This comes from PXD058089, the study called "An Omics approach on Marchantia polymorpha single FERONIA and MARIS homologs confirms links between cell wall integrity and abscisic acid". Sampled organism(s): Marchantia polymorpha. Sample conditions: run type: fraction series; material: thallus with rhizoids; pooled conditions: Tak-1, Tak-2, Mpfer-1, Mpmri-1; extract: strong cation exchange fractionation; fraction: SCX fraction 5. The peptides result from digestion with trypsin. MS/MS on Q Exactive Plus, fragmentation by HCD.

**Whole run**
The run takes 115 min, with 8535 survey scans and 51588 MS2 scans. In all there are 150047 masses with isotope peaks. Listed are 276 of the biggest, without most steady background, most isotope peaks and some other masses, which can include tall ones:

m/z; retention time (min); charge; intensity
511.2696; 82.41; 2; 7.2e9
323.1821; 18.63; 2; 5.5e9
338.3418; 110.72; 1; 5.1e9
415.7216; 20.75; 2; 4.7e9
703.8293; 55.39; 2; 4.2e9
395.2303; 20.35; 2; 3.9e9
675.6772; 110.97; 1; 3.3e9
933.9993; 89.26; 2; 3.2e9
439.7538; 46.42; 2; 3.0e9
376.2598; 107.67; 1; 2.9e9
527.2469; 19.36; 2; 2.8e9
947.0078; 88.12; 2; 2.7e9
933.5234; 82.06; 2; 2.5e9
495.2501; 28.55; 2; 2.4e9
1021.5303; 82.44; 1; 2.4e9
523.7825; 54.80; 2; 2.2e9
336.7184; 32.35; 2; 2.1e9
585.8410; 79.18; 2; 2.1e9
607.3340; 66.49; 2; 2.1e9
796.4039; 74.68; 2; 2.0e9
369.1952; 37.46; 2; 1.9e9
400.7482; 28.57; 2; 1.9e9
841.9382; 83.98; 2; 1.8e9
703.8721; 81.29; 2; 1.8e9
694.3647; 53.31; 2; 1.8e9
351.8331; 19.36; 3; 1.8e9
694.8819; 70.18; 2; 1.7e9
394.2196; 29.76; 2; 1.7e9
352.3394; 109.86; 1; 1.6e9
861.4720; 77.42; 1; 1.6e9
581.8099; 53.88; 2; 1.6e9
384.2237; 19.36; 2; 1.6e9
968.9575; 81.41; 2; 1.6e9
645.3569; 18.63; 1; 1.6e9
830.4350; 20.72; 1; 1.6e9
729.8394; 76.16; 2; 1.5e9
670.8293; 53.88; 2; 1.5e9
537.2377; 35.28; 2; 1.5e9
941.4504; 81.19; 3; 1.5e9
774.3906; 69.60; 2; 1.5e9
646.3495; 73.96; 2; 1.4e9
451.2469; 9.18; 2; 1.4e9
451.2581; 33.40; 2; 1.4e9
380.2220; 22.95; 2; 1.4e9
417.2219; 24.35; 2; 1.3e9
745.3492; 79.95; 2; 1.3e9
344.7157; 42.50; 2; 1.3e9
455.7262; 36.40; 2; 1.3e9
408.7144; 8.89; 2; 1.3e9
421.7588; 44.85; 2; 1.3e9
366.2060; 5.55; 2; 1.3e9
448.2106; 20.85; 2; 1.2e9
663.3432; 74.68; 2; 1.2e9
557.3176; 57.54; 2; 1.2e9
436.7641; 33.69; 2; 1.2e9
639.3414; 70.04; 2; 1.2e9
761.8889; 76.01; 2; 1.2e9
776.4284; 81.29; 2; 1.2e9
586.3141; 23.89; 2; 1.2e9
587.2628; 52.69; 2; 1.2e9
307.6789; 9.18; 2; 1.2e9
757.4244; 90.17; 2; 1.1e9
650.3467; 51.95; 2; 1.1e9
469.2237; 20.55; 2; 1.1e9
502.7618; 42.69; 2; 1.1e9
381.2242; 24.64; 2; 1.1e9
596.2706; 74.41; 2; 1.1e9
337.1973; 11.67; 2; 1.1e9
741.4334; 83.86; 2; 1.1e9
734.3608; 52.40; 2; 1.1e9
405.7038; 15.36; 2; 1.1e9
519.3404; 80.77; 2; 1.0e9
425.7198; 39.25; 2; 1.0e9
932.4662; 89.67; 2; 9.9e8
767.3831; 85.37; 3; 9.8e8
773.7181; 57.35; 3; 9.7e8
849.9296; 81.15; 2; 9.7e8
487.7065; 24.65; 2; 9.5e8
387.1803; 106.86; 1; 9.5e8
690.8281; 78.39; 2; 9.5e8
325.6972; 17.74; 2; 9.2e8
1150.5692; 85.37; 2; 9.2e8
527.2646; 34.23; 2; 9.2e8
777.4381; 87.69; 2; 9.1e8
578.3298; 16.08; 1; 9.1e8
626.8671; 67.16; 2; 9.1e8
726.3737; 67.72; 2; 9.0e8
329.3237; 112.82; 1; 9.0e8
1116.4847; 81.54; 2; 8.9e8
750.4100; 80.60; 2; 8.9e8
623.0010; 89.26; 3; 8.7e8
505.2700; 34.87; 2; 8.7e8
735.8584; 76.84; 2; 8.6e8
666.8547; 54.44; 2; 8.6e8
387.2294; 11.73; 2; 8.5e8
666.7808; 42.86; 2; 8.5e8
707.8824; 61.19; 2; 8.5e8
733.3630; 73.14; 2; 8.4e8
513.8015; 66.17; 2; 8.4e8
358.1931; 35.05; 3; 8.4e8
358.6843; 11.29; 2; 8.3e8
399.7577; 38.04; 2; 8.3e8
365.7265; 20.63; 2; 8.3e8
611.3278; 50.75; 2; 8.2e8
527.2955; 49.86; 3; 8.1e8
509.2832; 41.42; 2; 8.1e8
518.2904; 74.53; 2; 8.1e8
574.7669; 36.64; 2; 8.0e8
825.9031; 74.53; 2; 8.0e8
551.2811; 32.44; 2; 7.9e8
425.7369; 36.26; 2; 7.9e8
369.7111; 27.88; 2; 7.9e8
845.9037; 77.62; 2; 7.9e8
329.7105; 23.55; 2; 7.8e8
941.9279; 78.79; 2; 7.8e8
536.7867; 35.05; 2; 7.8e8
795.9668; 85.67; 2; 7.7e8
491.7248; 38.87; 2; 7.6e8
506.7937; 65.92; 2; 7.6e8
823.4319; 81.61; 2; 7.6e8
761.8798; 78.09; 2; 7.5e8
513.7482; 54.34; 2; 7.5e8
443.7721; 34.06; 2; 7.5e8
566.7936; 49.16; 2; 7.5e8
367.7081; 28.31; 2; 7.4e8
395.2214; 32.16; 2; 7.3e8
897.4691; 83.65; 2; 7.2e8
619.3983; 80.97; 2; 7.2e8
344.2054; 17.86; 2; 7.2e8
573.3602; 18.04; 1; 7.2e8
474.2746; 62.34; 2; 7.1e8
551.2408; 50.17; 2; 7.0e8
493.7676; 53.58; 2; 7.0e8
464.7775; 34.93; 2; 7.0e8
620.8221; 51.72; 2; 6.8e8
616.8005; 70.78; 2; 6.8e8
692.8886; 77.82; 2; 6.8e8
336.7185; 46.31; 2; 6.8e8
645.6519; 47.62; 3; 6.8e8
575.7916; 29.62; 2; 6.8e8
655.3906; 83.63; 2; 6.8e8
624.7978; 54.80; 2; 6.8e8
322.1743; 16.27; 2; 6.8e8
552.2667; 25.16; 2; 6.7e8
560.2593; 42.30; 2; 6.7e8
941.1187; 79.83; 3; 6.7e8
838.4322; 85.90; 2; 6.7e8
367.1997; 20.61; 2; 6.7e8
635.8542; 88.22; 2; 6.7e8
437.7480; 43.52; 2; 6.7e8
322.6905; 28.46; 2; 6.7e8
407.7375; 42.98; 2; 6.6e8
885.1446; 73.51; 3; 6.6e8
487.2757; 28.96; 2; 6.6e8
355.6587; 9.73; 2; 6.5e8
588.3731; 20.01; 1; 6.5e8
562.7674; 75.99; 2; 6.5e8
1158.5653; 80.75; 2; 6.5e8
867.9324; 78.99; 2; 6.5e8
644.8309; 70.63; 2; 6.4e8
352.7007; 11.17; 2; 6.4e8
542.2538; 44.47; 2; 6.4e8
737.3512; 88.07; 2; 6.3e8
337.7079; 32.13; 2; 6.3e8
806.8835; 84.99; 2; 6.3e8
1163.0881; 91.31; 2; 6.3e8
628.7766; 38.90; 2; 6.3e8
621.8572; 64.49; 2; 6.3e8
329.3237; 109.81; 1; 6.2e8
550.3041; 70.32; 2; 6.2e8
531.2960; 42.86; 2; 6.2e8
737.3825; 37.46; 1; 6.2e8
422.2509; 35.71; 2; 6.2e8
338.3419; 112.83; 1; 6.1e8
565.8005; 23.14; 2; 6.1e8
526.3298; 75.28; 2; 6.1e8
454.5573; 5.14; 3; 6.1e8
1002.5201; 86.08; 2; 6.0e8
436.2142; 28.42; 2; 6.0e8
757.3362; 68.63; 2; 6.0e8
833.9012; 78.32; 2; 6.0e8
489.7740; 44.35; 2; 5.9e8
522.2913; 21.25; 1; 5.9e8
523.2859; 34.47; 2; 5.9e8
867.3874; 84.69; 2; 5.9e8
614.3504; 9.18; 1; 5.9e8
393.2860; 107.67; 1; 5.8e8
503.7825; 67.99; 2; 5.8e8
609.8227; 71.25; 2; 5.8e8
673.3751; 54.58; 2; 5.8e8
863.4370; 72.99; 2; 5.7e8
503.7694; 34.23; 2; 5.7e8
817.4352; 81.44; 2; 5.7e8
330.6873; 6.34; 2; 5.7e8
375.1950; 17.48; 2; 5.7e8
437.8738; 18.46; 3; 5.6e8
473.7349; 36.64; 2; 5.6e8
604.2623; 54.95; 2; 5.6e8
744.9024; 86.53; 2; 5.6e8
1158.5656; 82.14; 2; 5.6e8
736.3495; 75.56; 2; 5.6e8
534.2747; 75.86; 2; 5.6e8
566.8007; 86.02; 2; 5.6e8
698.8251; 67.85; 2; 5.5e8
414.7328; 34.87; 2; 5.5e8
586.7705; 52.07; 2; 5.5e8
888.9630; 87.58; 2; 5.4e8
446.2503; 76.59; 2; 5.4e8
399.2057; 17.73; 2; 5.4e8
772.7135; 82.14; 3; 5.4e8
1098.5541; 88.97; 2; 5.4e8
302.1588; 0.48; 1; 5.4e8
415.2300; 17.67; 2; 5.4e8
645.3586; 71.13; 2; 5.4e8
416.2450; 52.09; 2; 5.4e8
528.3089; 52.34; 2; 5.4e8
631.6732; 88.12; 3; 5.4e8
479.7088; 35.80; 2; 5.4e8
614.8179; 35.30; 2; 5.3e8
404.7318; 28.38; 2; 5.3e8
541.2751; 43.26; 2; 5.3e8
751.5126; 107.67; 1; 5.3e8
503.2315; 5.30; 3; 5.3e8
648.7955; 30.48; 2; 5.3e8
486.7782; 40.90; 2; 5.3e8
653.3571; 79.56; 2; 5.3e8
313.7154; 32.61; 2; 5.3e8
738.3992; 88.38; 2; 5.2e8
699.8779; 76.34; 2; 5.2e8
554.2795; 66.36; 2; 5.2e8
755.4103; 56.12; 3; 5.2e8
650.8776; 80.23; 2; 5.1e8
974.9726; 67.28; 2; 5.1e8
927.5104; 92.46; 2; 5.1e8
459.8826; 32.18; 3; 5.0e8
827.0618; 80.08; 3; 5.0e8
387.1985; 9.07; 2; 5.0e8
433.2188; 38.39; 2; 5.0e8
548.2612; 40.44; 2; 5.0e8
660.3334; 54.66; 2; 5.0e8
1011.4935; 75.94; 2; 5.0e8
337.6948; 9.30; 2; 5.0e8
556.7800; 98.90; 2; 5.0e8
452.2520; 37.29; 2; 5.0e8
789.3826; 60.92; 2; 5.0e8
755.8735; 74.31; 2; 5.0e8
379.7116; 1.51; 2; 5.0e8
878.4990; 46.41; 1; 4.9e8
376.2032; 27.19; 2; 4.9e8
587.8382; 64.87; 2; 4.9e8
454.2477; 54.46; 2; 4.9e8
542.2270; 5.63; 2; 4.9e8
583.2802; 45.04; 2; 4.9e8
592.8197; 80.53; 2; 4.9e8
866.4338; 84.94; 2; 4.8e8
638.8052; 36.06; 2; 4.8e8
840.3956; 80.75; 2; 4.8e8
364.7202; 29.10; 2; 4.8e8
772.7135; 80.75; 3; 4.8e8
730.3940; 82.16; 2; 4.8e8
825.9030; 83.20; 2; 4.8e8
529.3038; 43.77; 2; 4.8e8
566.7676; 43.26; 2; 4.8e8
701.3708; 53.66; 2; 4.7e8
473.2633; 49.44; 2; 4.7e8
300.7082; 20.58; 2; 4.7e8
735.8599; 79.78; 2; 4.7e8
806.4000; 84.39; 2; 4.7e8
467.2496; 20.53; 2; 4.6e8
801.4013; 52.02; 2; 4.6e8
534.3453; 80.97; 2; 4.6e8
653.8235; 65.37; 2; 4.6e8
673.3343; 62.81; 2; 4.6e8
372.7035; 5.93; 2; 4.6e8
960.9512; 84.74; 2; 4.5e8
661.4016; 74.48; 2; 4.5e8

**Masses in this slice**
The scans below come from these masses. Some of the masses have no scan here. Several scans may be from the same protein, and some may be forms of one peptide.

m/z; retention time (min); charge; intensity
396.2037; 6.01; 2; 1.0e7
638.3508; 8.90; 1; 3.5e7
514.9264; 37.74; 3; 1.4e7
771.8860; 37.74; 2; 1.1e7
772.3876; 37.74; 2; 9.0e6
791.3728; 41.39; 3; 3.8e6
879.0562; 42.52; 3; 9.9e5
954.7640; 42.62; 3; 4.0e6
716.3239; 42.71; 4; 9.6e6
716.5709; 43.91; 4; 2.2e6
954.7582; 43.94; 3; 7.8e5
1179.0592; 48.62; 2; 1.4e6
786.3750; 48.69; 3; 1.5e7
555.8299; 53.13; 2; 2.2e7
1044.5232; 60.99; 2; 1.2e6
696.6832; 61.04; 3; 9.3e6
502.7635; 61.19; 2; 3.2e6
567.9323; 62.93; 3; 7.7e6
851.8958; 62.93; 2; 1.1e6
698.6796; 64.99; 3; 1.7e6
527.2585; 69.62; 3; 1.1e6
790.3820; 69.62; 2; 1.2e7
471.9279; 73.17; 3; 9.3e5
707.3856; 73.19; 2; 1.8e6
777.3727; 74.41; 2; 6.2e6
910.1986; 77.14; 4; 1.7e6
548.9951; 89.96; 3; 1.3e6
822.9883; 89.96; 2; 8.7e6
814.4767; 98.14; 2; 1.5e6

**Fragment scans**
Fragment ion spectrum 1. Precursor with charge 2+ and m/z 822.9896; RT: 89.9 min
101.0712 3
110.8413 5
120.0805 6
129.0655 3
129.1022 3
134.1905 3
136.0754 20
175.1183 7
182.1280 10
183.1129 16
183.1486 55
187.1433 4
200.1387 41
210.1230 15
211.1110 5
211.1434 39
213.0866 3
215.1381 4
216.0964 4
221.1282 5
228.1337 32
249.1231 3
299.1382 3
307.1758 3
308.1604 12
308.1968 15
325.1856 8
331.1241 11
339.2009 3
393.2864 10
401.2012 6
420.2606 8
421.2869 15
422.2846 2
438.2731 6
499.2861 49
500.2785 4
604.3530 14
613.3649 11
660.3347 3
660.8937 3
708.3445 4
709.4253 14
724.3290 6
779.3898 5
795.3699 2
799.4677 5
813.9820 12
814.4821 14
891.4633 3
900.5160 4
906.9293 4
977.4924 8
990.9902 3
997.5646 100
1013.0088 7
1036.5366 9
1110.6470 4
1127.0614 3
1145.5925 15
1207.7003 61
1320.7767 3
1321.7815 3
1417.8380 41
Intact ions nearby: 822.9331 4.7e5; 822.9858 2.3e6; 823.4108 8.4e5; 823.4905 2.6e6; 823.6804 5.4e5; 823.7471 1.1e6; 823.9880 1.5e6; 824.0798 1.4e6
Top candidate: QVPLPIPTSVPELVR, firm, 99%
Protein: PB1 domain-containing protein (AXG93_2528s2100, A0A176WRB9)
Labelled peaks:
mz,ion
101.0712,a1
175.1183,y1
183.1486,internal PL-CO
200.1387,a2
210.1230,b2-H2O
211.1434,internal PL
228.1337,b2
307.1758,b3-H2O
308.1604,b3-NH3
308.1968,internal PLP
325.1856,b3
420.2606,b4-H2O
438.2731,b4
499.2861,y9 2+
604.3530,y11 2+
613.3649,y5
660.8937,y12 2+
709.4253,y13 2+
799.4677,y7
813.9820,precursor-H2O 2+
814.4821,precursor-H2O 2+ isotope
900.5160,y8
997.5646,y9
1110.6470,y10
1207.7003,y11
1320.7767,y12
1321.7815,y12 isotope
1417.8380,y13

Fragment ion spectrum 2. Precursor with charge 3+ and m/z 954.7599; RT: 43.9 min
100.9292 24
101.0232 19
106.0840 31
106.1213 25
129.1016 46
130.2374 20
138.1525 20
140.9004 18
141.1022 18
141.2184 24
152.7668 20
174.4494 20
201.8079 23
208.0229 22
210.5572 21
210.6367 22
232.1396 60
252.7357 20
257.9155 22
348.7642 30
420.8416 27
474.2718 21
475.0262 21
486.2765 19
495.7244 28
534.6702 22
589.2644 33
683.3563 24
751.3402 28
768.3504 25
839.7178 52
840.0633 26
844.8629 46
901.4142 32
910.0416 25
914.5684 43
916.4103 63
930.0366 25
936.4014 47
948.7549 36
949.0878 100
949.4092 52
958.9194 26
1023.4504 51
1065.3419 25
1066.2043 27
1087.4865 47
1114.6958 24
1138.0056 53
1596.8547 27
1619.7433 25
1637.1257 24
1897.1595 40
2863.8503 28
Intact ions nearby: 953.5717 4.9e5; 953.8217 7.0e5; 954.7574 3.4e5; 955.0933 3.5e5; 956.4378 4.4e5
Top candidate: DTENQTKEDLPETASVDREDGQGN(deam)GR, good, 90%
Protein: PB1 domain-containing protein (AXG93_2528s2100, A0A176WRB9)
Labelled peaks:
mz,ion
232.1396,y2
589.2644,y6
751.3402,b13 2+
839.7178,y23 3+
844.8629,y16 2+
901.4142,y17 2+
916.4103,y25 3+
948.7549,precursor-H2O 3+
949.0878,precursor-NH3 3+
958.9194,y18 2+
1023.4504,y19 2+
1087.4865,y20 2+
1138.0056,y21 2+

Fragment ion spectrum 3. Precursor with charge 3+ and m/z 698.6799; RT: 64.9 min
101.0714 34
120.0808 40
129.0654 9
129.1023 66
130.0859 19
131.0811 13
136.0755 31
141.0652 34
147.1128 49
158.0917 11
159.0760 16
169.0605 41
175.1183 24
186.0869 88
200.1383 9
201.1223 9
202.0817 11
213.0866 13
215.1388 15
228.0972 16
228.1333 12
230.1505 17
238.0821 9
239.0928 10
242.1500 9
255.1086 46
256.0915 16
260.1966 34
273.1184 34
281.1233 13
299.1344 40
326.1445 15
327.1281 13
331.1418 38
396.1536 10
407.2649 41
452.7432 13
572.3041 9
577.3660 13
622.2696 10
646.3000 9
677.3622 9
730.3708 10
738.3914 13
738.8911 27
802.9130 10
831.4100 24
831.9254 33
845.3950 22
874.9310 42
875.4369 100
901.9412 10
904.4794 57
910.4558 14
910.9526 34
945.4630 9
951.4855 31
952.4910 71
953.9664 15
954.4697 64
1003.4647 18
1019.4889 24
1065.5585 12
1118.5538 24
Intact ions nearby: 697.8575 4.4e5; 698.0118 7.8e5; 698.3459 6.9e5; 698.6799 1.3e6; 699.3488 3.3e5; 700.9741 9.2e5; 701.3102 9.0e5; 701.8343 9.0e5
Top candidate: ANSASGEGATKVDPDDAVFLK selected as M+2, firm, 99%
Protein: PB1 domain-containing protein (AXG93_2528s2100, A0A176WRB9)
Labelled peaks:
mz,ion
101.0714,internal GA-CO
120.0808,immonium F
129.0654,internal GA
129.1023,y1-H2O
130.0859,y1-NH3
131.0811,internal SA-CO
141.0652,internal SA-H2O
147.1128,y1
158.0917,a2
159.0760,internal SA
169.0605,b2-NH3
186.0869,b2
202.0817,internal NS
213.0866,internal DP
230.1505,internal TK
255.1086,b3-H2O
256.0915,b3-NH3
260.1966,y2
273.1184,b3
326.1445,b4-H2O
327.1281,b4-NH3
407.2649,y3
452.7432,y8 2+
577.3660,y5
738.3914,y14 2+
738.8911,y14 2+ isotope
802.9130,y15 2+
831.4100,y16 2+
874.9310,y17 2+
875.4369,y17 2+ isotope
901.9412,y18-NH3 2+
904.4794,y8
910.4558,y18 2+
910.9526,y18 2+ isotope
945.4630,y19-NH3 2+
953.9664,y19 2+
954.4697,y19 2+ isotope
1019.4889,y9
1118.5538,y10

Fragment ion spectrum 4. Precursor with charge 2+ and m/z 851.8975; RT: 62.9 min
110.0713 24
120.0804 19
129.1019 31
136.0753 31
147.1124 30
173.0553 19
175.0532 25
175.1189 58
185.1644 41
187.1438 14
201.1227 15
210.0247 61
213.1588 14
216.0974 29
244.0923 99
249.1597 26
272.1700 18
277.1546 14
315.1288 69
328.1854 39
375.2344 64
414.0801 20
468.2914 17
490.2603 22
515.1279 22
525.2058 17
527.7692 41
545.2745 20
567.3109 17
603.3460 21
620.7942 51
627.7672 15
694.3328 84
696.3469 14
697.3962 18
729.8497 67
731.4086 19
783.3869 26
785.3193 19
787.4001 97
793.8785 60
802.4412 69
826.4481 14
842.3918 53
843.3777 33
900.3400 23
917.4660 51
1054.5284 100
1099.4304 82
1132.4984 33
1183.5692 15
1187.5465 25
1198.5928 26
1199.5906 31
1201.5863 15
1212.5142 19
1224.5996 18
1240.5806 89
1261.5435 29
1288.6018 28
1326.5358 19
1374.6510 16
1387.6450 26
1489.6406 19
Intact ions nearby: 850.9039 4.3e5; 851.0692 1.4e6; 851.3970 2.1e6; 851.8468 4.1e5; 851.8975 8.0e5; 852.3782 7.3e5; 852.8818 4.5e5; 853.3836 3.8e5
Top candidate: DGAAFGEHDAQLDLSR selected as M+1, firm, 99%
Protein: Ureidoglycolate hydrolase (Mp_1g02780, A0AAF6AKU7)
Labelled peaks:
mz,ion
110.0713,immonium H
120.0804,immonium F
173.0553,b2
175.1189,y1
201.1227,internal LS
216.0974,a3
244.0923,b3
315.1288,b4
375.2344,y3
490.2603,y4
527.7692,y9 2+
603.3460,y5
620.7942,y11 2+
694.3328,y12 2+
729.8497,y13 2+
731.4086,y6
785.3193,b8
793.8785,y15 2+
802.4412,y7
842.3918,precursor-H2O 2+
900.3400,b9
917.4660,y8
1054.5284,y9
1099.4304,b11
1183.5692,y10
1212.5142,b12
1240.5806,y11
1387.6450,y12

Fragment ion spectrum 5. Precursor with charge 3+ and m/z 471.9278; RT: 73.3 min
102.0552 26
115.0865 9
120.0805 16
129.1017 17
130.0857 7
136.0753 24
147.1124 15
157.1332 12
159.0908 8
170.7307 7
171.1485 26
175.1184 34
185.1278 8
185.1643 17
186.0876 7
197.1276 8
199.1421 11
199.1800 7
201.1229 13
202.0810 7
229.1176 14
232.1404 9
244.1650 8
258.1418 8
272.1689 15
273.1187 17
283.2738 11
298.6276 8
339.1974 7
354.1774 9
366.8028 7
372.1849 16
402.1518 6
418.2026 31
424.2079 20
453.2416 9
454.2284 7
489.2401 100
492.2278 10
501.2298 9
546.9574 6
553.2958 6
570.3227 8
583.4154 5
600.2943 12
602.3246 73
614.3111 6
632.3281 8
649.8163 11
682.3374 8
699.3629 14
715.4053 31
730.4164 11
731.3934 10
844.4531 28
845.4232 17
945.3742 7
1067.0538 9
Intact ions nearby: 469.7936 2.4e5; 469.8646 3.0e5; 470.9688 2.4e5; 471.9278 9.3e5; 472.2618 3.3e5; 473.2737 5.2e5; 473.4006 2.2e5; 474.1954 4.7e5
Top candidate: VVNSAVEILANER, firm, 99%
Protein: DUF7906 domain-containing protein (Mp_4g06720, A0AAF6B749)
Labelled peaks:
mz,ion
102.0552,immonium E
157.1332,internal LA-CO
171.1485,a2
175.1184,y1
185.1278,internal LA
186.0876,internal AN
199.1421,b2
201.1229,internal VE-CO
202.0810,internal NS
229.1176,internal VE
258.1418,internal SAV
273.1187,internal NSA
372.1849,internal VNSA
418.2026,y3
453.2416,b5-H2O
454.2284,b5-NH3
489.2401,y4
553.2958,b6-NH3
570.3227,b6
602.3246,y5
682.3374,b7-NH3
699.3629,b7
715.4053,y6
844.4531,y7

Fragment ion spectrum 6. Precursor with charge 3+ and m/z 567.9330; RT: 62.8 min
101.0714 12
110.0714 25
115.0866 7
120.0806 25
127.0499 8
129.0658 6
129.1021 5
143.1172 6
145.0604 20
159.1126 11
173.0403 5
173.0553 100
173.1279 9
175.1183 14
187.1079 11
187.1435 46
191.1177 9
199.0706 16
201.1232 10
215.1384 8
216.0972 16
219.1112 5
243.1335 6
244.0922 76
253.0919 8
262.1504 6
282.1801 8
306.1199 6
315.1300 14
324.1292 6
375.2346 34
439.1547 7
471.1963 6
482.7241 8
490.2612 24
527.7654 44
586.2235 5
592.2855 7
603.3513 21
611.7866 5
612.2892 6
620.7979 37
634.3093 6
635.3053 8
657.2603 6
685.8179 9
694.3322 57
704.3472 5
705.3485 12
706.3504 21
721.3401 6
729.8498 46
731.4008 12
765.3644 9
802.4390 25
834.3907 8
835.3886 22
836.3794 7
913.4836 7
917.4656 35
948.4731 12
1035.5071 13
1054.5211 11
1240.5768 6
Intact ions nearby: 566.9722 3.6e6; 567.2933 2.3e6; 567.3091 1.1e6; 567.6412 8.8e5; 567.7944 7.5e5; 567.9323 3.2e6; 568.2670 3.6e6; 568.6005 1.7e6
Top candidate: DGAAFGEHDAQLDLSR, firm, 99%
Protein: Ureidoglycolate hydrolase (Mp_1g02780, A0AAF6AKU7)
Labelled peaks:
mz,ion
101.0714,immonium Q
110.0714,immonium H
120.0806,immonium F
129.0658,internal GA
145.0604,a2
173.0553,b2
173.1279,internal LS-CO
175.1183,y1
191.1177,internal AF-CO
201.1232,internal LS
216.0972,a3
219.1112,internal AF
244.0922,b3
253.0919,internal HD
262.1504,y2
306.1199,internal GEH-H2O
315.1300,b4
324.1292,internal GEH
375.2346,y3
439.1547,internal GEHD
471.1963,internal FGEH
490.2612,y4
527.7654,y9 2+
592.2855,y10 2+
611.7866,y11-H2O 2+
612.2892,y11-NH3 2+
620.7979,y11 2+
685.8179,y12-NH3 2+
694.3322,y12 2+
721.3401,y13-NH3 2+
729.8498,y13 2+
731.4008,y6
765.3644,y14 2+
802.4390,y7
917.4656,y8
1054.5211,y9
1240.5768,y11

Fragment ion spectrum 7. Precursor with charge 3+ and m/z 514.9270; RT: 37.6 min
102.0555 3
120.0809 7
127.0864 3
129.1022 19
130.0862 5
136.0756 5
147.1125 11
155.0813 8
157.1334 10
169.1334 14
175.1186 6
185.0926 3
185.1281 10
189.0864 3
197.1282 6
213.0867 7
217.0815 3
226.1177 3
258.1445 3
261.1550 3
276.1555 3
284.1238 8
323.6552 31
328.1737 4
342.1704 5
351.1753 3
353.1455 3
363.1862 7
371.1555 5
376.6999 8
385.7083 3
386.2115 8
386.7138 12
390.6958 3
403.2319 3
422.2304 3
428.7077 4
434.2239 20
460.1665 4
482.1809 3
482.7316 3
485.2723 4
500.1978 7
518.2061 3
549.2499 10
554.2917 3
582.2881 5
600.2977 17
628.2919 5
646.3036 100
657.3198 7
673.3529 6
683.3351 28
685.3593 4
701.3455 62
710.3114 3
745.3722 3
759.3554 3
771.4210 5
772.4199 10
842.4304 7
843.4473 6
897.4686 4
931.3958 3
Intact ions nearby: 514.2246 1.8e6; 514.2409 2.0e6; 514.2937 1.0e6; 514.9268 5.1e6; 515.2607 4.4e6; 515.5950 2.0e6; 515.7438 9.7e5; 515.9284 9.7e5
Top candidate: KLDAGDTPVPDASEK, firm, 99%
Protein: PB1 domain-containing protein (AXG93_2528s2100, A0A176WRB9)
Labelled peaks:
mz,ion
102.0555,immonium E
129.1022,y1-H2O
130.0862,y1-NH3
147.1125,y1
169.1334,internal PV-CO
185.0926,internal PD-CO
189.0864,internal DT-CO
197.1282,internal PV
213.0867,internal PD
217.0815,internal DT
258.1445,y2-H2O
276.1555,y2
284.1238,internal PDA
323.6552,y6 2+
342.1704,b7-H2O 2+
351.1753,b7 2+
363.1862,y3
371.1555,internal GDTP
390.6958,b8-H2O 2+
434.2239,y4
485.2723,b5
500.1978,internal PDASE
549.2499,y5
582.2881,b6-H2O
600.2977,b6
628.2919,y6-H2O
646.3036,y6
673.3529,a7
683.3351,b7-H2O
701.3455,b7
745.3722,y7
842.4304,y8
897.4686,b9

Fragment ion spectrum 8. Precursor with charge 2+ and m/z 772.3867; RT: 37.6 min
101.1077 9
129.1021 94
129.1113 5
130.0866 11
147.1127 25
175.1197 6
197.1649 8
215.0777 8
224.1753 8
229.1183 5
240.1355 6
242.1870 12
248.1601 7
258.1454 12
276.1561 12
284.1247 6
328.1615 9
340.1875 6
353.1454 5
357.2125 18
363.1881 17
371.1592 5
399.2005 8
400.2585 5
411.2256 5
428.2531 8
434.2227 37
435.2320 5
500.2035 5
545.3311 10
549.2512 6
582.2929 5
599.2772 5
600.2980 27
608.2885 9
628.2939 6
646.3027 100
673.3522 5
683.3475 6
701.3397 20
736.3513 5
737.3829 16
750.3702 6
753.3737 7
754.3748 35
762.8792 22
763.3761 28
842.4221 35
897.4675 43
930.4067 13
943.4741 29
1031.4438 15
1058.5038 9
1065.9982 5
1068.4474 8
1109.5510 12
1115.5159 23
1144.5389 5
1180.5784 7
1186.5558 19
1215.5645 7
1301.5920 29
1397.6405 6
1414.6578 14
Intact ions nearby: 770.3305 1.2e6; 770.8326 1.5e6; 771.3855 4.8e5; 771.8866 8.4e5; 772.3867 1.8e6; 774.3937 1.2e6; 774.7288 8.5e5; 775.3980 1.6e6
Top candidate: KLDAGDTPVPDASEK selected as M+1, firm, 99%
Protein: PB1 domain-containing protein (AXG93_2528s2100, A0A176WRB9)
Labelled peaks:
mz,ion
101.1077,a1
129.1021,y1-H2O
130.0866,y1-NH3
147.1127,y1
224.1753,b2-H2O
229.1183,internal LD
242.1870,b2
258.1454,y2-H2O
276.1561,y2
284.1247,internal PDA
340.1875,b3-NH3
357.2125,b3
363.1881,y3
400.2585,a4
411.2256,b4-NH3
428.2531,b4
434.2227,y4
549.2512,y5
582.2929,b6-H2O
600.2980,b6
628.2939,y6-H2O
646.3027,y6
673.3522,a7
683.3475,b7-H2O
701.3397,b7
762.8792,precursor-H2O 2+
763.3761,precursor-NH3 2+
842.4221,y8
897.4675,b9
943.4741,y9
1058.5038,y10
1109.5510,b11
1115.5159,y11
1180.5784,b12
1186.5558,y12
1301.5920,y13
1397.6405,y14-NH3
1414.6578,y14

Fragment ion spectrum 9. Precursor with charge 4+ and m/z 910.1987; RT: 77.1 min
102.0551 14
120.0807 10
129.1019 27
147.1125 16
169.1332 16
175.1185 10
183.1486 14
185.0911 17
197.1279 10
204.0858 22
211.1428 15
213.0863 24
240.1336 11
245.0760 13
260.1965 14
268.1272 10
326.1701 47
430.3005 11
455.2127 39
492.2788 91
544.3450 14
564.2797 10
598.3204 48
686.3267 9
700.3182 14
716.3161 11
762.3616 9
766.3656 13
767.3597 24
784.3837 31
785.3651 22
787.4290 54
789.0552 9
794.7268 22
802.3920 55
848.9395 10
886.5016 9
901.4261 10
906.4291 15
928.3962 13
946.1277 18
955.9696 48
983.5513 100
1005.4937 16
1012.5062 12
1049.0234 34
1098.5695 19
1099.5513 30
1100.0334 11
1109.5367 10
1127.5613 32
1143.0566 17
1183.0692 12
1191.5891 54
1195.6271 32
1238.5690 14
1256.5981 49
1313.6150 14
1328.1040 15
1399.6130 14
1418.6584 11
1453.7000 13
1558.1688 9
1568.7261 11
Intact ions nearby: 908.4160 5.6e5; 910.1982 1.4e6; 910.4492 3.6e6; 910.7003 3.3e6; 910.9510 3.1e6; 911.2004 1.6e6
Top candidate: EKTENSLPLDEPSTSVVDKN(deam)GNSPDPVNENGLLK, good, 85%; alternatively EKTENSLPLDEPSTSVVDKNGN(deam)SPDPVNENGLLK, speculative, 10%
Protein: PB1 domain-containing protein (AXG93_2528s2100, A0A176WRB9)
Labelled peaks, taking the likeliest candidate:
mz,ion
102.0551,a1
129.1019,y1-H2O
147.1125,y1
169.1332,internal PV-CO
183.1486,internal LP-CO
185.0911,internal PS
197.1279,internal PV
211.1428,internal LP
213.0863,internal PD
240.1336,b2-H2O
245.0760,internal DE
260.1965,y2
326.1701,internal PLD
430.3005,y4
455.2127,internal PLDE
492.2788,y9 2+
544.3450,y5
564.2797,b10 2+
598.3204,y11 2+
762.3616,b14-H2O 2+
784.3837,b7-H2O
785.3651,b7-NH3
787.4290,y7
794.7268,y23 3+
802.3920,b7
848.9395,y16 2+
886.5016,y8
906.4291,y17 2+
946.1277,y27 3+
955.9696,y18 2+
983.5513,y9
1005.4937,y19 2+
1049.0234,y20 2+
1098.5695,y10
1099.5513,y21 2+
1109.5367,b10-H2O
1127.5613,b10
1143.0566,y22 2+
1183.0692,y23-NH3 2+
1191.5891,y23 2+
1195.6271,y11
1238.5690,b11-H2O
1256.5981,b11
1313.6150,y25 2+
1328.1040,b25 2+
1453.7000,y14
1568.7261,y15

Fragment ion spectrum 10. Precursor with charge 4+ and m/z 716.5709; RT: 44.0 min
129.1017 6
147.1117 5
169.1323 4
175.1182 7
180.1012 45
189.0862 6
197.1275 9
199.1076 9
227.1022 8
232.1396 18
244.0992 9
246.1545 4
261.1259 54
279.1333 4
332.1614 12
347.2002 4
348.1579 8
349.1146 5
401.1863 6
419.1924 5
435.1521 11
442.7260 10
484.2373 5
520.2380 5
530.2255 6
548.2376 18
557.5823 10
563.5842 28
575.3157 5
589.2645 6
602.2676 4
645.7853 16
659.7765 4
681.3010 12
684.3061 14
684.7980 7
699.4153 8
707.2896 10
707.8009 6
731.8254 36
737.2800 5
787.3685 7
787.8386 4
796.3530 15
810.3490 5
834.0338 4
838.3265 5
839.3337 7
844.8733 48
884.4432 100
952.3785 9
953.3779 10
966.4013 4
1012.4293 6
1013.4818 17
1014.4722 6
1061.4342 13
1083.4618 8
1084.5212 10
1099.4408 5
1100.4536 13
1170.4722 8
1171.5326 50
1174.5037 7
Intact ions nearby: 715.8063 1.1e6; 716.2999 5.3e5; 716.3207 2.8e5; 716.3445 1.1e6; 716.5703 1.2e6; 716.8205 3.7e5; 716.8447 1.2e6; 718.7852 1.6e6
Top candidate: DTENQTKEDLPETASVDREDGQGN(deam)GR selected as M+1, speculative, 35%
Protein: PB1 domain-containing protein (AXG93_2528s2100, A0A176WRB9), if the peptide is right
Labelled peaks:
mz,ion
175.1182,y1
189.0862,a2
232.1396,y2
563.5842,y16 3+
589.2645,y6
602.2676,y11 2+
645.7853,y12 2+
681.3010,y13 2+
731.8254,y14 2+
787.8386,y15-NH3 2+
796.3530,y15 2+
844.8733,y16 2+
1061.4342,b9

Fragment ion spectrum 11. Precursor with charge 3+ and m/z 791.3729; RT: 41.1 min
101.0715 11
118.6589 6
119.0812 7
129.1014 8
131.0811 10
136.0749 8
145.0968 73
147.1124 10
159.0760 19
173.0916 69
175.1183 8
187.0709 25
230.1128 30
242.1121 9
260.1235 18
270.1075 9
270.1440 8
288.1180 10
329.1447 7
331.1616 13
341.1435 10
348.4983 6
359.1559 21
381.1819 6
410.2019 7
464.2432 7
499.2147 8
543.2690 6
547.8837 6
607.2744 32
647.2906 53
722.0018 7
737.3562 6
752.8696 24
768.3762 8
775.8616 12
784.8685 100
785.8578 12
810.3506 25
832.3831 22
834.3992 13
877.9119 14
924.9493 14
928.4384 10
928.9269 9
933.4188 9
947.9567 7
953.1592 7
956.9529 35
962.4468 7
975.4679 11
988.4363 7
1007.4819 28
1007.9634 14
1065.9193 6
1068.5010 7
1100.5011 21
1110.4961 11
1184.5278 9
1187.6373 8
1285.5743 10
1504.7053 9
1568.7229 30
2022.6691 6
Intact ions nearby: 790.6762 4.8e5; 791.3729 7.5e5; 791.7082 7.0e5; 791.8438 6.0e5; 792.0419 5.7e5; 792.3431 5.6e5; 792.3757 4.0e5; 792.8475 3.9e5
Top candidate: TAGETGTSVPSVTHNTPQPEM(ox)SK, firm, 99%
Protein: PB1 domain-containing protein (AXG93_2528s2100, A0A176WRB9)
Labelled peaks:
mz,ion
101.0715,immonium Q
129.1014,y1-H2O
131.0811,internal TG-CO
145.0968,a2
147.1124,y1
159.0760,internal TG
173.0916,b2
187.0709,internal GE
230.1128,b3
242.1121,internal TGT-H2O
260.1235,internal TGT
270.1075,internal GET-H2O
288.1180,internal GET
331.1616,a4
341.1435,b4-H2O
359.1559,b4
381.1819,y3
499.2147,b6-H2O
607.2744,y5
752.8696,y14-CH4SO 2+
775.8616,y14-H2O 2+
784.8685,y14 2+
832.3831,y7
834.3992,y15 2+
877.9119,y16 2+
924.9493,y18-CH4SO 2+
928.4384,y17 2+
933.4188,y8
947.9567,y18-H2O 2+
956.9529,y18 2+
1007.4819,y19 2+
1100.5011,y21 2+
1184.5278,y10
1285.5743,y11
1568.7229,y14

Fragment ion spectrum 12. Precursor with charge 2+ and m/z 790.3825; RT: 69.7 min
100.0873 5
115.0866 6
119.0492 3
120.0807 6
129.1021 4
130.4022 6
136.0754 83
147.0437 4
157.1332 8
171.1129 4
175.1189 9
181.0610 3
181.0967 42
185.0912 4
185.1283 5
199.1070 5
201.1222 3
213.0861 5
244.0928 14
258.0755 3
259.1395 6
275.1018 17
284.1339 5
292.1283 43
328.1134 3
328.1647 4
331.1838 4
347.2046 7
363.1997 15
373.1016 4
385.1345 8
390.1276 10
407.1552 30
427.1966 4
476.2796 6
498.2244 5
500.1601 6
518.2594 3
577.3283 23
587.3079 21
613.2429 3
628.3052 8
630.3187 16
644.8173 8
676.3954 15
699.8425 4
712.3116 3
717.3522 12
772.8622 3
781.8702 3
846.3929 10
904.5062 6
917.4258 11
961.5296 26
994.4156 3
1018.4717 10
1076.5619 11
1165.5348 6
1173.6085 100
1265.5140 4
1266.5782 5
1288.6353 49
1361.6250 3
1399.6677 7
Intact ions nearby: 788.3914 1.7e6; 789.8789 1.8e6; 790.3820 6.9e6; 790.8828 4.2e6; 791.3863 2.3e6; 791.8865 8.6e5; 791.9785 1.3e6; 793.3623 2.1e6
Top candidate: YQDPDGDLVTITSR, firm, 99%
Protein: PB1 domain-containing protein (AXG93_2528s2100, A0A176WRB9)
Labelled peaks:
mz,ion
136.0754,immonium Y
175.1189,y1
185.0912,internal DP-CO
201.1222,internal VT
213.0861,internal DP
244.0928,internal QD
275.1018,b2-NH3
292.1283,b2
328.1134,internal DPD
363.1997,y3
385.1345,internal DPDG
390.1276,b3-NH3
407.1552,b3
476.2796,y4
577.3283,y5
587.3079,y11 2+
644.8173,y12 2+
676.3954,y6
699.8425,y13-H2O 2+
781.8702,precursor-NH3 2+
904.5062,y8
961.5296,y9
1076.5619,y10
1173.6085,y11
1288.6353,y12
1399.6677,y13-NH3

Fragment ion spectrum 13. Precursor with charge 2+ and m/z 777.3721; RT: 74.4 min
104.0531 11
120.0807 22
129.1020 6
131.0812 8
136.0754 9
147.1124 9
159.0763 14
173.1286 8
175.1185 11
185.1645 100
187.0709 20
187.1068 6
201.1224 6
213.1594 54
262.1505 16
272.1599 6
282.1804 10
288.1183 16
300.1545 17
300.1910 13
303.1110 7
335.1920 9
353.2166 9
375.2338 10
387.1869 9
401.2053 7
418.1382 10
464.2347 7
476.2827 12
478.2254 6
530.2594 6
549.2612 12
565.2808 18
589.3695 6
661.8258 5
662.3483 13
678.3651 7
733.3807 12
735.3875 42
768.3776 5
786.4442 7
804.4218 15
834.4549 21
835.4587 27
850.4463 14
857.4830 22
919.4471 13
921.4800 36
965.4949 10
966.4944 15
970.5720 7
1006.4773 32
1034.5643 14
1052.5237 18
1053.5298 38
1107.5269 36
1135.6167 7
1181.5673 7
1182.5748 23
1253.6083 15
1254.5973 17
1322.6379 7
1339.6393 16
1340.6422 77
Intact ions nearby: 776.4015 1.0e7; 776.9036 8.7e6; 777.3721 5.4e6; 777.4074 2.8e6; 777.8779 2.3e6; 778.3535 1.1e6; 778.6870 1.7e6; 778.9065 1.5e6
Top candidate: EGLFTSDAALATDSR, good, 90%
Protein: Peroxidase (AXG93_4469s1000, A0A176WDD0)
Labelled peaks:
mz,ion
120.0807,immonium F
159.0763,a2
175.1185,y1
187.0709,b2
262.1505,y2
272.1599,a3
288.1183,internal ATD
300.1545,b3
401.2053,internal LATD
478.2254,y4
530.2594,b5-H2O
549.2612,y5
662.3483,y6
733.3807,y7
804.4218,y8
919.4471,y9
1006.4773,y10
1107.5269,y11
1254.5973,y12

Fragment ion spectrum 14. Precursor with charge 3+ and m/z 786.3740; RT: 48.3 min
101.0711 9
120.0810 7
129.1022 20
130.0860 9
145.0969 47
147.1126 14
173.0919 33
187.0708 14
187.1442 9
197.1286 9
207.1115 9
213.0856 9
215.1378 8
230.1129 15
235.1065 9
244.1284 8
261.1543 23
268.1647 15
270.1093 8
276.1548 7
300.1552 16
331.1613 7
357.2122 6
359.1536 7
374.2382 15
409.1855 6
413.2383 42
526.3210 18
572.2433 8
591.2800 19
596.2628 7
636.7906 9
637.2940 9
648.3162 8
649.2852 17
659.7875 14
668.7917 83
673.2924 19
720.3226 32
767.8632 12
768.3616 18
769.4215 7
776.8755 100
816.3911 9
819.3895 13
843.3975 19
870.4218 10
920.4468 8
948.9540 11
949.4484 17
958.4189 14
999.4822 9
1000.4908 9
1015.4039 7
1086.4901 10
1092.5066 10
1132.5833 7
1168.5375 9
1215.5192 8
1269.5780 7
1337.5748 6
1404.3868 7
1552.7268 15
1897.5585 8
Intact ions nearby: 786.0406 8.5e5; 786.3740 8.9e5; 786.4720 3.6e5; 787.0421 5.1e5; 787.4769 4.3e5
Top candidate: TAGETGTSVPSVTHNTPQPEMSK selected as M+1, firm, 99%
Protein: PB1 domain-containing protein (AXG93_2528s2100, A0A176WRB9)
Labelled peaks:
mz,ion
101.0711,immonium Q
129.1022,y1-H2O
130.0860,y1-NH3
145.0969,a2
147.1126,y1
173.0919,b2
230.1129,b3
331.1613,a4
359.1536,b4
591.2800,y5
767.8632,y14-H2O 2+
768.3616,y14-NH3 2+
776.8755,y14 2+
816.3911,y7
819.3895,b17 2+
920.4468,y17 2+
948.9540,y18 2+
949.4484,y18 2+ isotope
999.4822,y19 2+
1092.5066,y21 2+
1168.5375,y10
1269.5780,y11
1552.7268,y14

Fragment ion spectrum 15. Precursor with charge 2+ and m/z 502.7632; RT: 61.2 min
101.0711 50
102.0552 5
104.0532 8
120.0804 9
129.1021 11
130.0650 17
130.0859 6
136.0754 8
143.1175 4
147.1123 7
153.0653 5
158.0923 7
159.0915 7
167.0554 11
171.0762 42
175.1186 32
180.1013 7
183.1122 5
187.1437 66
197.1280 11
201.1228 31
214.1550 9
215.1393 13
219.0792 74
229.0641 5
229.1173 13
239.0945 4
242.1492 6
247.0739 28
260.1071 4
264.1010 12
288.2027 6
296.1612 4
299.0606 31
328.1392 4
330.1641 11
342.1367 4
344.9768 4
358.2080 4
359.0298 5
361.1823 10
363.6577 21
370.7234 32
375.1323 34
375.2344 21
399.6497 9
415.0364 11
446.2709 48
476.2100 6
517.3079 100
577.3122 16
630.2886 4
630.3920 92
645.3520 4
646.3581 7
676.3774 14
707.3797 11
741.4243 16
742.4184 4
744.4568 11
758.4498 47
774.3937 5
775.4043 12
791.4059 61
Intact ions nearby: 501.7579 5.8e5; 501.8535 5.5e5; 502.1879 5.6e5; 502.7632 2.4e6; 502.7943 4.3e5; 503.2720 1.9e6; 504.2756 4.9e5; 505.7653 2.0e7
Top candidate: DMQLAASLR, firm, 99%
Protein: DUF7906 domain-containing protein (Mp_4g06720, A0AAF6B749)
Labelled peaks:
mz,ion
101.0711,immonium Q
104.0532,immonium M
158.0923,y1-NH3
175.1186,y1
183.1122,internal SL-H2O
201.1228,internal SL
214.1550,internal QL-CO
219.0792,a2
229.0641,b2-H2O
242.1492,internal QL
247.0739,b2
260.1071,internal MQ
288.2027,y2
358.2080,y3-NH3
370.7234,y7-H2O 2+
375.1323,b3
375.2344,y3
446.2709,y4
517.3079,y5
630.2886,b6
630.3920,y6
741.4243,y7-NH3
758.4498,y7

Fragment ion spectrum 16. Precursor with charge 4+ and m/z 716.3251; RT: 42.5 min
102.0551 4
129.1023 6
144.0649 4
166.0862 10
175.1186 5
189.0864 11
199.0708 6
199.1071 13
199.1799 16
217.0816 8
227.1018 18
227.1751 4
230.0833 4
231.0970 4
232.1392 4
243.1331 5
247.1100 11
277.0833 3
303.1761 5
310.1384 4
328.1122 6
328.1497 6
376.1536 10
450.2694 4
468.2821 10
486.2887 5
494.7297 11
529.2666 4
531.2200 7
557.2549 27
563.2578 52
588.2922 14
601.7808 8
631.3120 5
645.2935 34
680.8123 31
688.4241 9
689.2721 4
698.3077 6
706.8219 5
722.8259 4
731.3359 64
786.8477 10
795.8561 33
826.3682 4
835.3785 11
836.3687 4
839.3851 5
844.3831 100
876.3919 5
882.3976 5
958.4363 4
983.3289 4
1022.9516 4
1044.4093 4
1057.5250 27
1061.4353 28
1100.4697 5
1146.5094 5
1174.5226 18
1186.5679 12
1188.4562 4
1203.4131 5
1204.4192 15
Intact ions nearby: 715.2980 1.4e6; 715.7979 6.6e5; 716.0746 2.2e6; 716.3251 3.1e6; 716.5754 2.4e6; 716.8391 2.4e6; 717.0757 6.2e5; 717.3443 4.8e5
Top candidate: DTENQTKEDLPETASVDREDGQGNGR selected as M+1, firm, 99%
Protein: PB1 domain-containing protein (AXG93_2528s2100, A0A176WRB9)
Labelled peaks:
mz,ion
102.0551,immonium E
175.1186,y1
189.0864,a2
199.0708,b2-H2O
199.1071,internal PE-CO
217.0816,b2
227.1018,internal PE
231.0970,internal TE
232.1392,y2
310.1384,internal PET-H2O
328.1122,b3-H2O
328.1497,internal PET
494.7297,y9 2+
531.2200,b9 2+
563.2578,y16 3+
601.7808,y11 2+
645.2935,y12 2+
680.8123,y13 2+
689.2721,b6
722.8259,y14-NH3 2+
731.3359,y14 2+
786.8477,b14 2+
795.8561,y15 2+
835.3785,y16-H2O 2+
844.3831,y16 2+
882.3976,y24 3+
958.4363,y18 2+
1022.9516,y19 2+
1044.4093,b9-NH3
1061.4353,b9
1174.5226,b10

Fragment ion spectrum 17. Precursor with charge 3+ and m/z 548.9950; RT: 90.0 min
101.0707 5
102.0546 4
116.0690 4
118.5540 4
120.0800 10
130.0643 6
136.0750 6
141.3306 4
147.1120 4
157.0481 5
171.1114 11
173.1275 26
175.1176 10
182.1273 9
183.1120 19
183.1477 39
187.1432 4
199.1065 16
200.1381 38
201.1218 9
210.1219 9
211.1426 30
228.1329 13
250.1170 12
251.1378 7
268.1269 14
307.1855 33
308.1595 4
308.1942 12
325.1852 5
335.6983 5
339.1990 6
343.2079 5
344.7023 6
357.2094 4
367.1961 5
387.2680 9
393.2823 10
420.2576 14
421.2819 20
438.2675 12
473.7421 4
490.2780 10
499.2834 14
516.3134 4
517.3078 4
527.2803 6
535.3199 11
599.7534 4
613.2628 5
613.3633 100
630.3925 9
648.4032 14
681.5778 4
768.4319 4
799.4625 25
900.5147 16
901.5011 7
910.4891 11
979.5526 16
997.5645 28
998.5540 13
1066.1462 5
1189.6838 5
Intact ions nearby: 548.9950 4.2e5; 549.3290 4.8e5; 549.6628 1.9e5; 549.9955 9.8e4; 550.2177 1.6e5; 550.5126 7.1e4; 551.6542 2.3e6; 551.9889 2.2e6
Same neutral mass as scan 1, at another charge and at about the same time. The peaks in common include scan 1's b3, b4, y1, y5, y7, y8, y9 and y9 2+.
Top candidate: QVPLPIPTSVPELVR, firm, 99%
Protein: PB1 domain-containing protein (AXG93_2528s2100, A0A176WRB9)
Labelled peaks:
mz,ion
101.0707,a1
102.0546,immonium E
171.1114,internal PT-CO
175.1176,y1
183.1477,internal PL-CO
199.1065,internal PT
200.1381,a2
210.1219,b2-H2O
211.1426,internal PL
228.1329,b2
307.1855,y5 2+
308.1595,b3-NH3
308.1942,internal PLP
325.1852,b3
387.2680,y3
420.2576,b4-H2O
421.2819,internal PLPI
438.2675,b4
490.2780,y9-H2O 2+
499.2834,y9 2+
516.3134,y4
517.3078,b5-H2O
535.3199,b5
613.3633,y5
630.3925,b6-H2O
648.4032,b6
799.4625,y7
900.5147,y8
979.5526,y9-H2O
997.5645,y9
1189.6838,y11-H2O

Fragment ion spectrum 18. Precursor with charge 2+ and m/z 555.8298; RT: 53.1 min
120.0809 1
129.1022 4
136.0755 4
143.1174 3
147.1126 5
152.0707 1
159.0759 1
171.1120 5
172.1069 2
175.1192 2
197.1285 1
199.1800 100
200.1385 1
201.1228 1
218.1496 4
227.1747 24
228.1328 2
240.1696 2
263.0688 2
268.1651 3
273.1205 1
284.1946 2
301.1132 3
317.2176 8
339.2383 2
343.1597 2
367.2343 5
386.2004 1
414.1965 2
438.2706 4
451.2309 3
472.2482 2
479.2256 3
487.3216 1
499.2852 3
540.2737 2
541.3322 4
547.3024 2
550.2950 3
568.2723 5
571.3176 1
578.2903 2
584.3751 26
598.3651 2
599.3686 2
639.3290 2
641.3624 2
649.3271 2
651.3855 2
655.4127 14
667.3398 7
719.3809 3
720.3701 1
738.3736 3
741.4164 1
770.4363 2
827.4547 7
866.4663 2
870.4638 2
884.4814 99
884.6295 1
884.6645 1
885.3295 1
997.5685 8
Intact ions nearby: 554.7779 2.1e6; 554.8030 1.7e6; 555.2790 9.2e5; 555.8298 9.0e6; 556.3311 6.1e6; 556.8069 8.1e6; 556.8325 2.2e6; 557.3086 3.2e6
Top candidate: IIGGDAPGIVAK, firm, 99%
Protein: PB1 domain-containing protein (AXG93_2528s2100, A0A176WRB9)
Labelled peaks:
mz,ion
129.1022,y1-H2O
143.1174,internal IG-CO
147.1126,y1
171.1120,internal IG
199.1800,a2
200.1385,y2-H2O
201.1228,y2-NH3
218.1496,y2
227.1747,b2
228.1328,internal IGG
268.1651,internal PGI
284.1946,b3
301.1132,internal GGDA
317.2176,y3
343.1597,internal IGGD
367.2343,internal PGIV
438.2706,internal PGIVA
487.3216,y5
499.2852,y11 2+
584.3751,y6
655.4127,y7
770.4363,y8
827.4547,y9
866.4663,y10-H2O
884.4814,y10
997.5685,y11

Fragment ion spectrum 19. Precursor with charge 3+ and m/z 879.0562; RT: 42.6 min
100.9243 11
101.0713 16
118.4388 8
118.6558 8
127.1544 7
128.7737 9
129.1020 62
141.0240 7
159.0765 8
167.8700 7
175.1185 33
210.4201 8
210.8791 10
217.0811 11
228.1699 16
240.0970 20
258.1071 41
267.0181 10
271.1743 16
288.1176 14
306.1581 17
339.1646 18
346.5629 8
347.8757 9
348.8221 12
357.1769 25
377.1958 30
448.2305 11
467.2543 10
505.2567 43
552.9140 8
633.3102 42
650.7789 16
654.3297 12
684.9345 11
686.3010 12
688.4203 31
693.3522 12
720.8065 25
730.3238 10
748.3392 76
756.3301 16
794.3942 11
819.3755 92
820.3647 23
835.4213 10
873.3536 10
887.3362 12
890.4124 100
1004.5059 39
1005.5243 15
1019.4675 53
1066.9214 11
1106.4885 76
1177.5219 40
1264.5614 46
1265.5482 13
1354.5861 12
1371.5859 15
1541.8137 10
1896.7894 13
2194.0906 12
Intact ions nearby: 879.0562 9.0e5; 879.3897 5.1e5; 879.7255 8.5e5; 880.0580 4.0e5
Top candidate: EQVKPETSNDDGASASEAADQGAAMR, firm, 99%
Protein: PB1 domain-containing protein (AXG93_2528s2100, A0A176WRB9)
Labelled peaks:
mz,ion
101.0713,immonium Q
159.0765,internal AS
175.1185,y1
217.0811,internal SE
228.1699,internal VK
240.0970,b2-H2O
258.1071,b2
288.1176,internal ASE
306.1581,y2
339.1646,b3-H2O
357.1769,b3
377.1958,y3
448.2305,y4
467.2543,b4-H2O
505.2567,y5
633.3102,y6
650.7789,b12 2+
686.3010,b13 2+
693.3522,b6-H2O
720.8065,b14-H2O 2+
730.3238,y7-H2O
748.3392,y7
756.3301,b15-H2O 2+
794.3942,b7-H2O
819.3755,y8
890.4124,y9
1019.4675,y10
1106.4885,y11
1177.5219,y12
1264.5614,y13
1354.5861,b13-NH3
1371.5859,b13

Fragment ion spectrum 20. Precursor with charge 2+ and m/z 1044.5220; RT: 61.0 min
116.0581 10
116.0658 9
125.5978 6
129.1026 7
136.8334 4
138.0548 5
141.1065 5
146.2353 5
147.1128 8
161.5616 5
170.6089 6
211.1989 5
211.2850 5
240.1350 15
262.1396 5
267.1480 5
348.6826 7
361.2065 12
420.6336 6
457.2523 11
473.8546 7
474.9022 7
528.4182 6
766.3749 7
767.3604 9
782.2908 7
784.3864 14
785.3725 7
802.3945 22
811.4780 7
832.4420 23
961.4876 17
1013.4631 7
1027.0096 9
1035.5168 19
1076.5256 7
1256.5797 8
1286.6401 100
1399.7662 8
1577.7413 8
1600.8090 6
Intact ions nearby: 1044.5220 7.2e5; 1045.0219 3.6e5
Top candidate: EKTENSLPLDEPSTSVVDK, good, 90%
Protein: PB1 domain-containing protein (AXG93_2528s2100, A0A176WRB9)
Labelled peaks:
mz,ion
129.1026,y1-H2O
147.1128,y1
240.1350,b2-H2O
262.1396,y2
361.2065,y3
784.3864,b7-H2O
785.3725,b7-NH3
802.3945,b7
832.4420,y8
961.4876,y9
1035.5168,precursor-H2O 2+
1076.5256,y10
1286.6401,y12
1600.8090,y15

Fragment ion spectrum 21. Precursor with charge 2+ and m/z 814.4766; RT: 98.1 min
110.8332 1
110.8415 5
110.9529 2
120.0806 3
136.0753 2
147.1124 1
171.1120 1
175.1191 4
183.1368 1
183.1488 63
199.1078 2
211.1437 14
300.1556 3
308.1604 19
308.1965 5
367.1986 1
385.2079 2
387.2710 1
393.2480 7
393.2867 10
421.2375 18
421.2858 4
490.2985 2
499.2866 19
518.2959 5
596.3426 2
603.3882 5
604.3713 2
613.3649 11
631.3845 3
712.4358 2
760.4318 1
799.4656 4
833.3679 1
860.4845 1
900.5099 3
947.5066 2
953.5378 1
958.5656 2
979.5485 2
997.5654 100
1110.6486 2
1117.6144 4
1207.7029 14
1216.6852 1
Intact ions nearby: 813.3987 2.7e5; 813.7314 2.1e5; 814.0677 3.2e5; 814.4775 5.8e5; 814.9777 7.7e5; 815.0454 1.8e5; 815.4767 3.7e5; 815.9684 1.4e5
Relative to scan 17, this peptide measures about 17.02 Da lighter. Recurring here: scan 17's y1, y3, y5, y7, y8, y9 and y9 2+. Shifted by that mass: scan 17's b3 to 308.1604, b5 to 518.2959, b6 to 631.3845.
Top candidate: (pyro)-QVPLPIPTSVPELVR, firm, 99%
Protein: PB1 domain-containing protein (AXG93_2528s2100, A0A176WRB9)
Labelled peaks:
mz,ion
171.1120,internal PT-CO
175.1191,y1
183.1488,internal PL-CO
199.1078,internal PT
211.1437,internal PL
308.1604,b3
308.1965,internal PLP
385.2079,internal PTSV
387.2710,y3
490.2985,a5
499.2866,y9 2+
518.2959,b5
596.3426,y5-NH3
603.3882,a6
613.3649,y5
631.3845,b6
712.4358,y6
799.4656,y7
900.5099,y8
979.5485,y9-H2O
997.5654,y9
1110.6486,y10
1207.7029,y11

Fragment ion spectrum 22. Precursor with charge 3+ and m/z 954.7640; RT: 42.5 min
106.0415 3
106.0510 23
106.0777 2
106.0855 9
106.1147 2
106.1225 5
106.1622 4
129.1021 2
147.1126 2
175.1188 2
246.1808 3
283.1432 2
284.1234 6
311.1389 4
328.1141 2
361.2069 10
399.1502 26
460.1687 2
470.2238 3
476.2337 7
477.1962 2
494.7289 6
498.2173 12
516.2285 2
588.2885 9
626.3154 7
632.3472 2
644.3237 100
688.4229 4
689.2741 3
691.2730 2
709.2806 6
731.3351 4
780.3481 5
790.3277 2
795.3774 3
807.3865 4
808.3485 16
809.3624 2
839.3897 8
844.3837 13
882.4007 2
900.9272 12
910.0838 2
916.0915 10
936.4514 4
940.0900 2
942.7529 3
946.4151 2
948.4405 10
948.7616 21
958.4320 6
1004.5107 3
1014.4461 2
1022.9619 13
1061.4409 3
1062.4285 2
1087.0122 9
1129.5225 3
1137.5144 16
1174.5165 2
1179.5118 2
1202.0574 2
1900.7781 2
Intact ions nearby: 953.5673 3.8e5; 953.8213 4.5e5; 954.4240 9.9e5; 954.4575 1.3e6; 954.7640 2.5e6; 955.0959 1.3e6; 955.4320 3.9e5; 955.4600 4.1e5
Top candidate: DTENQTKEDLPETASVDREDGQGNGR selected as M+1, good, 90%
Protein: PB1 domain-containing protein (AXG93_2528s2100, A0A176WRB9)
Labelled peaks:
mz,ion
175.1188,y1
328.1141,b3-H2O
460.1687,b4
494.7289,y9 2+
588.2885,y6
689.2741,b6
731.3351,y14 2+
839.3897,y23 3+
844.3837,y16 2+
882.4007,y24 3+
900.9272,y17 2+
916.0915,y25 3+
946.4151,b8
948.4405,precursor-H2O 3+
948.7616,precursor-NH3 3+
958.4320,y18 2+
1014.4461,y19-NH3 2+
1022.9619,y19 2+
1061.4409,b9
1087.0122,y20 2+
1137.5144,b20 2+
1174.5165,b10

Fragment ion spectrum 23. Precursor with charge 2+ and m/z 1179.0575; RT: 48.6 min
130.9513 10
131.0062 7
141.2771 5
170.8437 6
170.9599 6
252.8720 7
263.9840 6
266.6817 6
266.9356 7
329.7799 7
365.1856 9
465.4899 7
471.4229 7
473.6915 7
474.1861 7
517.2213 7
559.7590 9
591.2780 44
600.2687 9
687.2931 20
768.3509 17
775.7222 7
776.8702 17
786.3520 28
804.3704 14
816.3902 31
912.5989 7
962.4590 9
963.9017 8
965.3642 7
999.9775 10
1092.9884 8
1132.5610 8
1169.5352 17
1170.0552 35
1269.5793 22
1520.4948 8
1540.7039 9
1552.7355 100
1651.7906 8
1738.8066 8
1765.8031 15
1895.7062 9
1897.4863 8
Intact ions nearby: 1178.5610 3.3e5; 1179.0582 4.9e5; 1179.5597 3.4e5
Top candidate: TAGETGTSVPSVTHNTPQPEMSK selected as M+1, good, 90%
Protein: PB1 domain-containing protein (AXG93_2528s2100, A0A176WRB9)
Labelled peaks:
mz,ion
365.1856,y3
517.2213,b6
591.2780,y5
687.2931,b8-H2O
768.3509,y14-NH3 2+
776.8702,y14 2+
786.3520,b9-H2O
804.3704,b9
816.3902,y7
1169.5352,precursor-H2O 2+
1269.5793,y11
1540.7039,b16
1552.7355,y14
1651.7906,y15
1765.8031,b18

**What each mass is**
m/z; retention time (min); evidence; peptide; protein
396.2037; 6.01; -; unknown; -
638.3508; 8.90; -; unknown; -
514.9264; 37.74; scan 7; KLDAGDTPVPDASEK; PB1 domain-containing protein (A0A176WRB9)
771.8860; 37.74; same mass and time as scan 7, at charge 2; KLDAGDTPVPDASEK; PB1 domain-containing protein (A0A176WRB9)
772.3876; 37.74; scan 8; KLDAGDTPVPDASEK selected as M+1; PB1 domain-containing protein (A0A176WRB9)
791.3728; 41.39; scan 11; TAGETGTSVPSVTHNTPQPEM(ox)SK; PB1 domain-containing protein (A0A176WRB9)
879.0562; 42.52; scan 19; EQVKPETSNDDGASASEAADQGAAMR; PB1 domain-containing protein (A0A176WRB9)
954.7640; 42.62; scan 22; DTENQTKEDLPETASVDREDGQGNGR selected as M+1; PB1 domain-containing protein (A0A176WRB9)
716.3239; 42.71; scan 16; DTENQTKEDLPETASVDREDGQGNGR selected as M+1; PB1 domain-containing protein (A0A176WRB9)
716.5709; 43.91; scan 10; DTENQTKEDLPETASVDREDGQGN(deam)GR selected as M+1 (only a guess); PB1 domain-containing protein (A0A176WRB9), if the peptide is right
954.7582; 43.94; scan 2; DTENQTKEDLPETASVDREDGQGN(deam)GR; PB1 domain-containing protein (A0A176WRB9)
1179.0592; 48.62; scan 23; TAGETGTSVPSVTHNTPQPEMSK selected as M+1; PB1 domain-containing protein (A0A176WRB9)
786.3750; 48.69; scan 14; TAGETGTSVPSVTHNTPQPEMSK selected as M+1; PB1 domain-containing protein (A0A176WRB9)
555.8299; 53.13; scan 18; IIGGDAPGIVAK; PB1 domain-containing protein (A0A176WRB9)
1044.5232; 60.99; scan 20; EKTENSLPLDEPSTSVVDK; PB1 domain-containing protein (A0A176WRB9)
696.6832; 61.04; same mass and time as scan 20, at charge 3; EKTENSLPLDEPSTSVVDK; PB1 domain-containing protein (A0A176WRB9)
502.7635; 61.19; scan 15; DMQLAASLR; DUF7906 domain-containing protein (A0AAF6B749)
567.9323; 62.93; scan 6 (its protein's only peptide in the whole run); DGAAFGEHDAQLDLSR; Ureidoglycolate hydrolase (A0AAF6AKU7) (rests on one peptide)
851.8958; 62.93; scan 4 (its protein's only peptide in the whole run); DGAAFGEHDAQLDLSR selected as M+1; Ureidoglycolate hydrolase (A0AAF6AKU7) (rests on one peptide)
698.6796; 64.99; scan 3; ANSASGEGATKVDPDDAVFLK selected as M+2; PB1 domain-containing protein (A0A176WRB9)
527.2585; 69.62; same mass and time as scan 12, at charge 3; YQDPDGDLVTITSR; PB1 domain-containing protein (A0A176WRB9)
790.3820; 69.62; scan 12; YQDPDGDLVTITSR; PB1 domain-containing protein (A0A176WRB9)
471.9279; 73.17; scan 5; VVNSAVEILANER; DUF7906 domain-containing protein (A0AAF6B749)
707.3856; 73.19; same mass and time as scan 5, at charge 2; VVNSAVEILANER; DUF7906 domain-containing protein (A0AAF6B749)
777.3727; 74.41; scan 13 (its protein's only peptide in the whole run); EGLFTSDAALATDSR; Peroxidase (A0A176WDD0) (rests on one peptide)
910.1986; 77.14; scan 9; EKTENSLPLDEPSTSVVDKN(deam)GNSPDPVNENGLLK (site uncertain); PB1 domain-containing protein (A0A176WRB9)
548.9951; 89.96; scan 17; QVPLPIPTSVPELVR; PB1 domain-containing protein (A0A176WRB9)
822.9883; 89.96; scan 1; QVPLPIPTSVPELVR; PB1 domain-containing protein (A0A176WRB9)
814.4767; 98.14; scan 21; (pyro)-QVPLPIPTSVPELVR; PB1 domain-containing protein (A0A176WRB9)

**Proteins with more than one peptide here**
- Scans 1, 2, 3, 7, 8, 9, 11, 12, 14, 16, 17, 18, 19, 20, 21, 22 and 23: 10 peptides of PB1 domain-containing protein (AXG93_2528s2100, A0A176WRB9). These scans cover residues 76-96, 288-310, 387-400, 418-447, 726-751, 812-845 and 868-905 of its 965 residues. Scan 10 may belong here too.
- Scans 5 and 15: 2 peptides of DUF7906 domain-containing protein (Mp_4g06720, A0AAF6B749). These scans cover residues 378-386 and 855-867 of its 978 residues.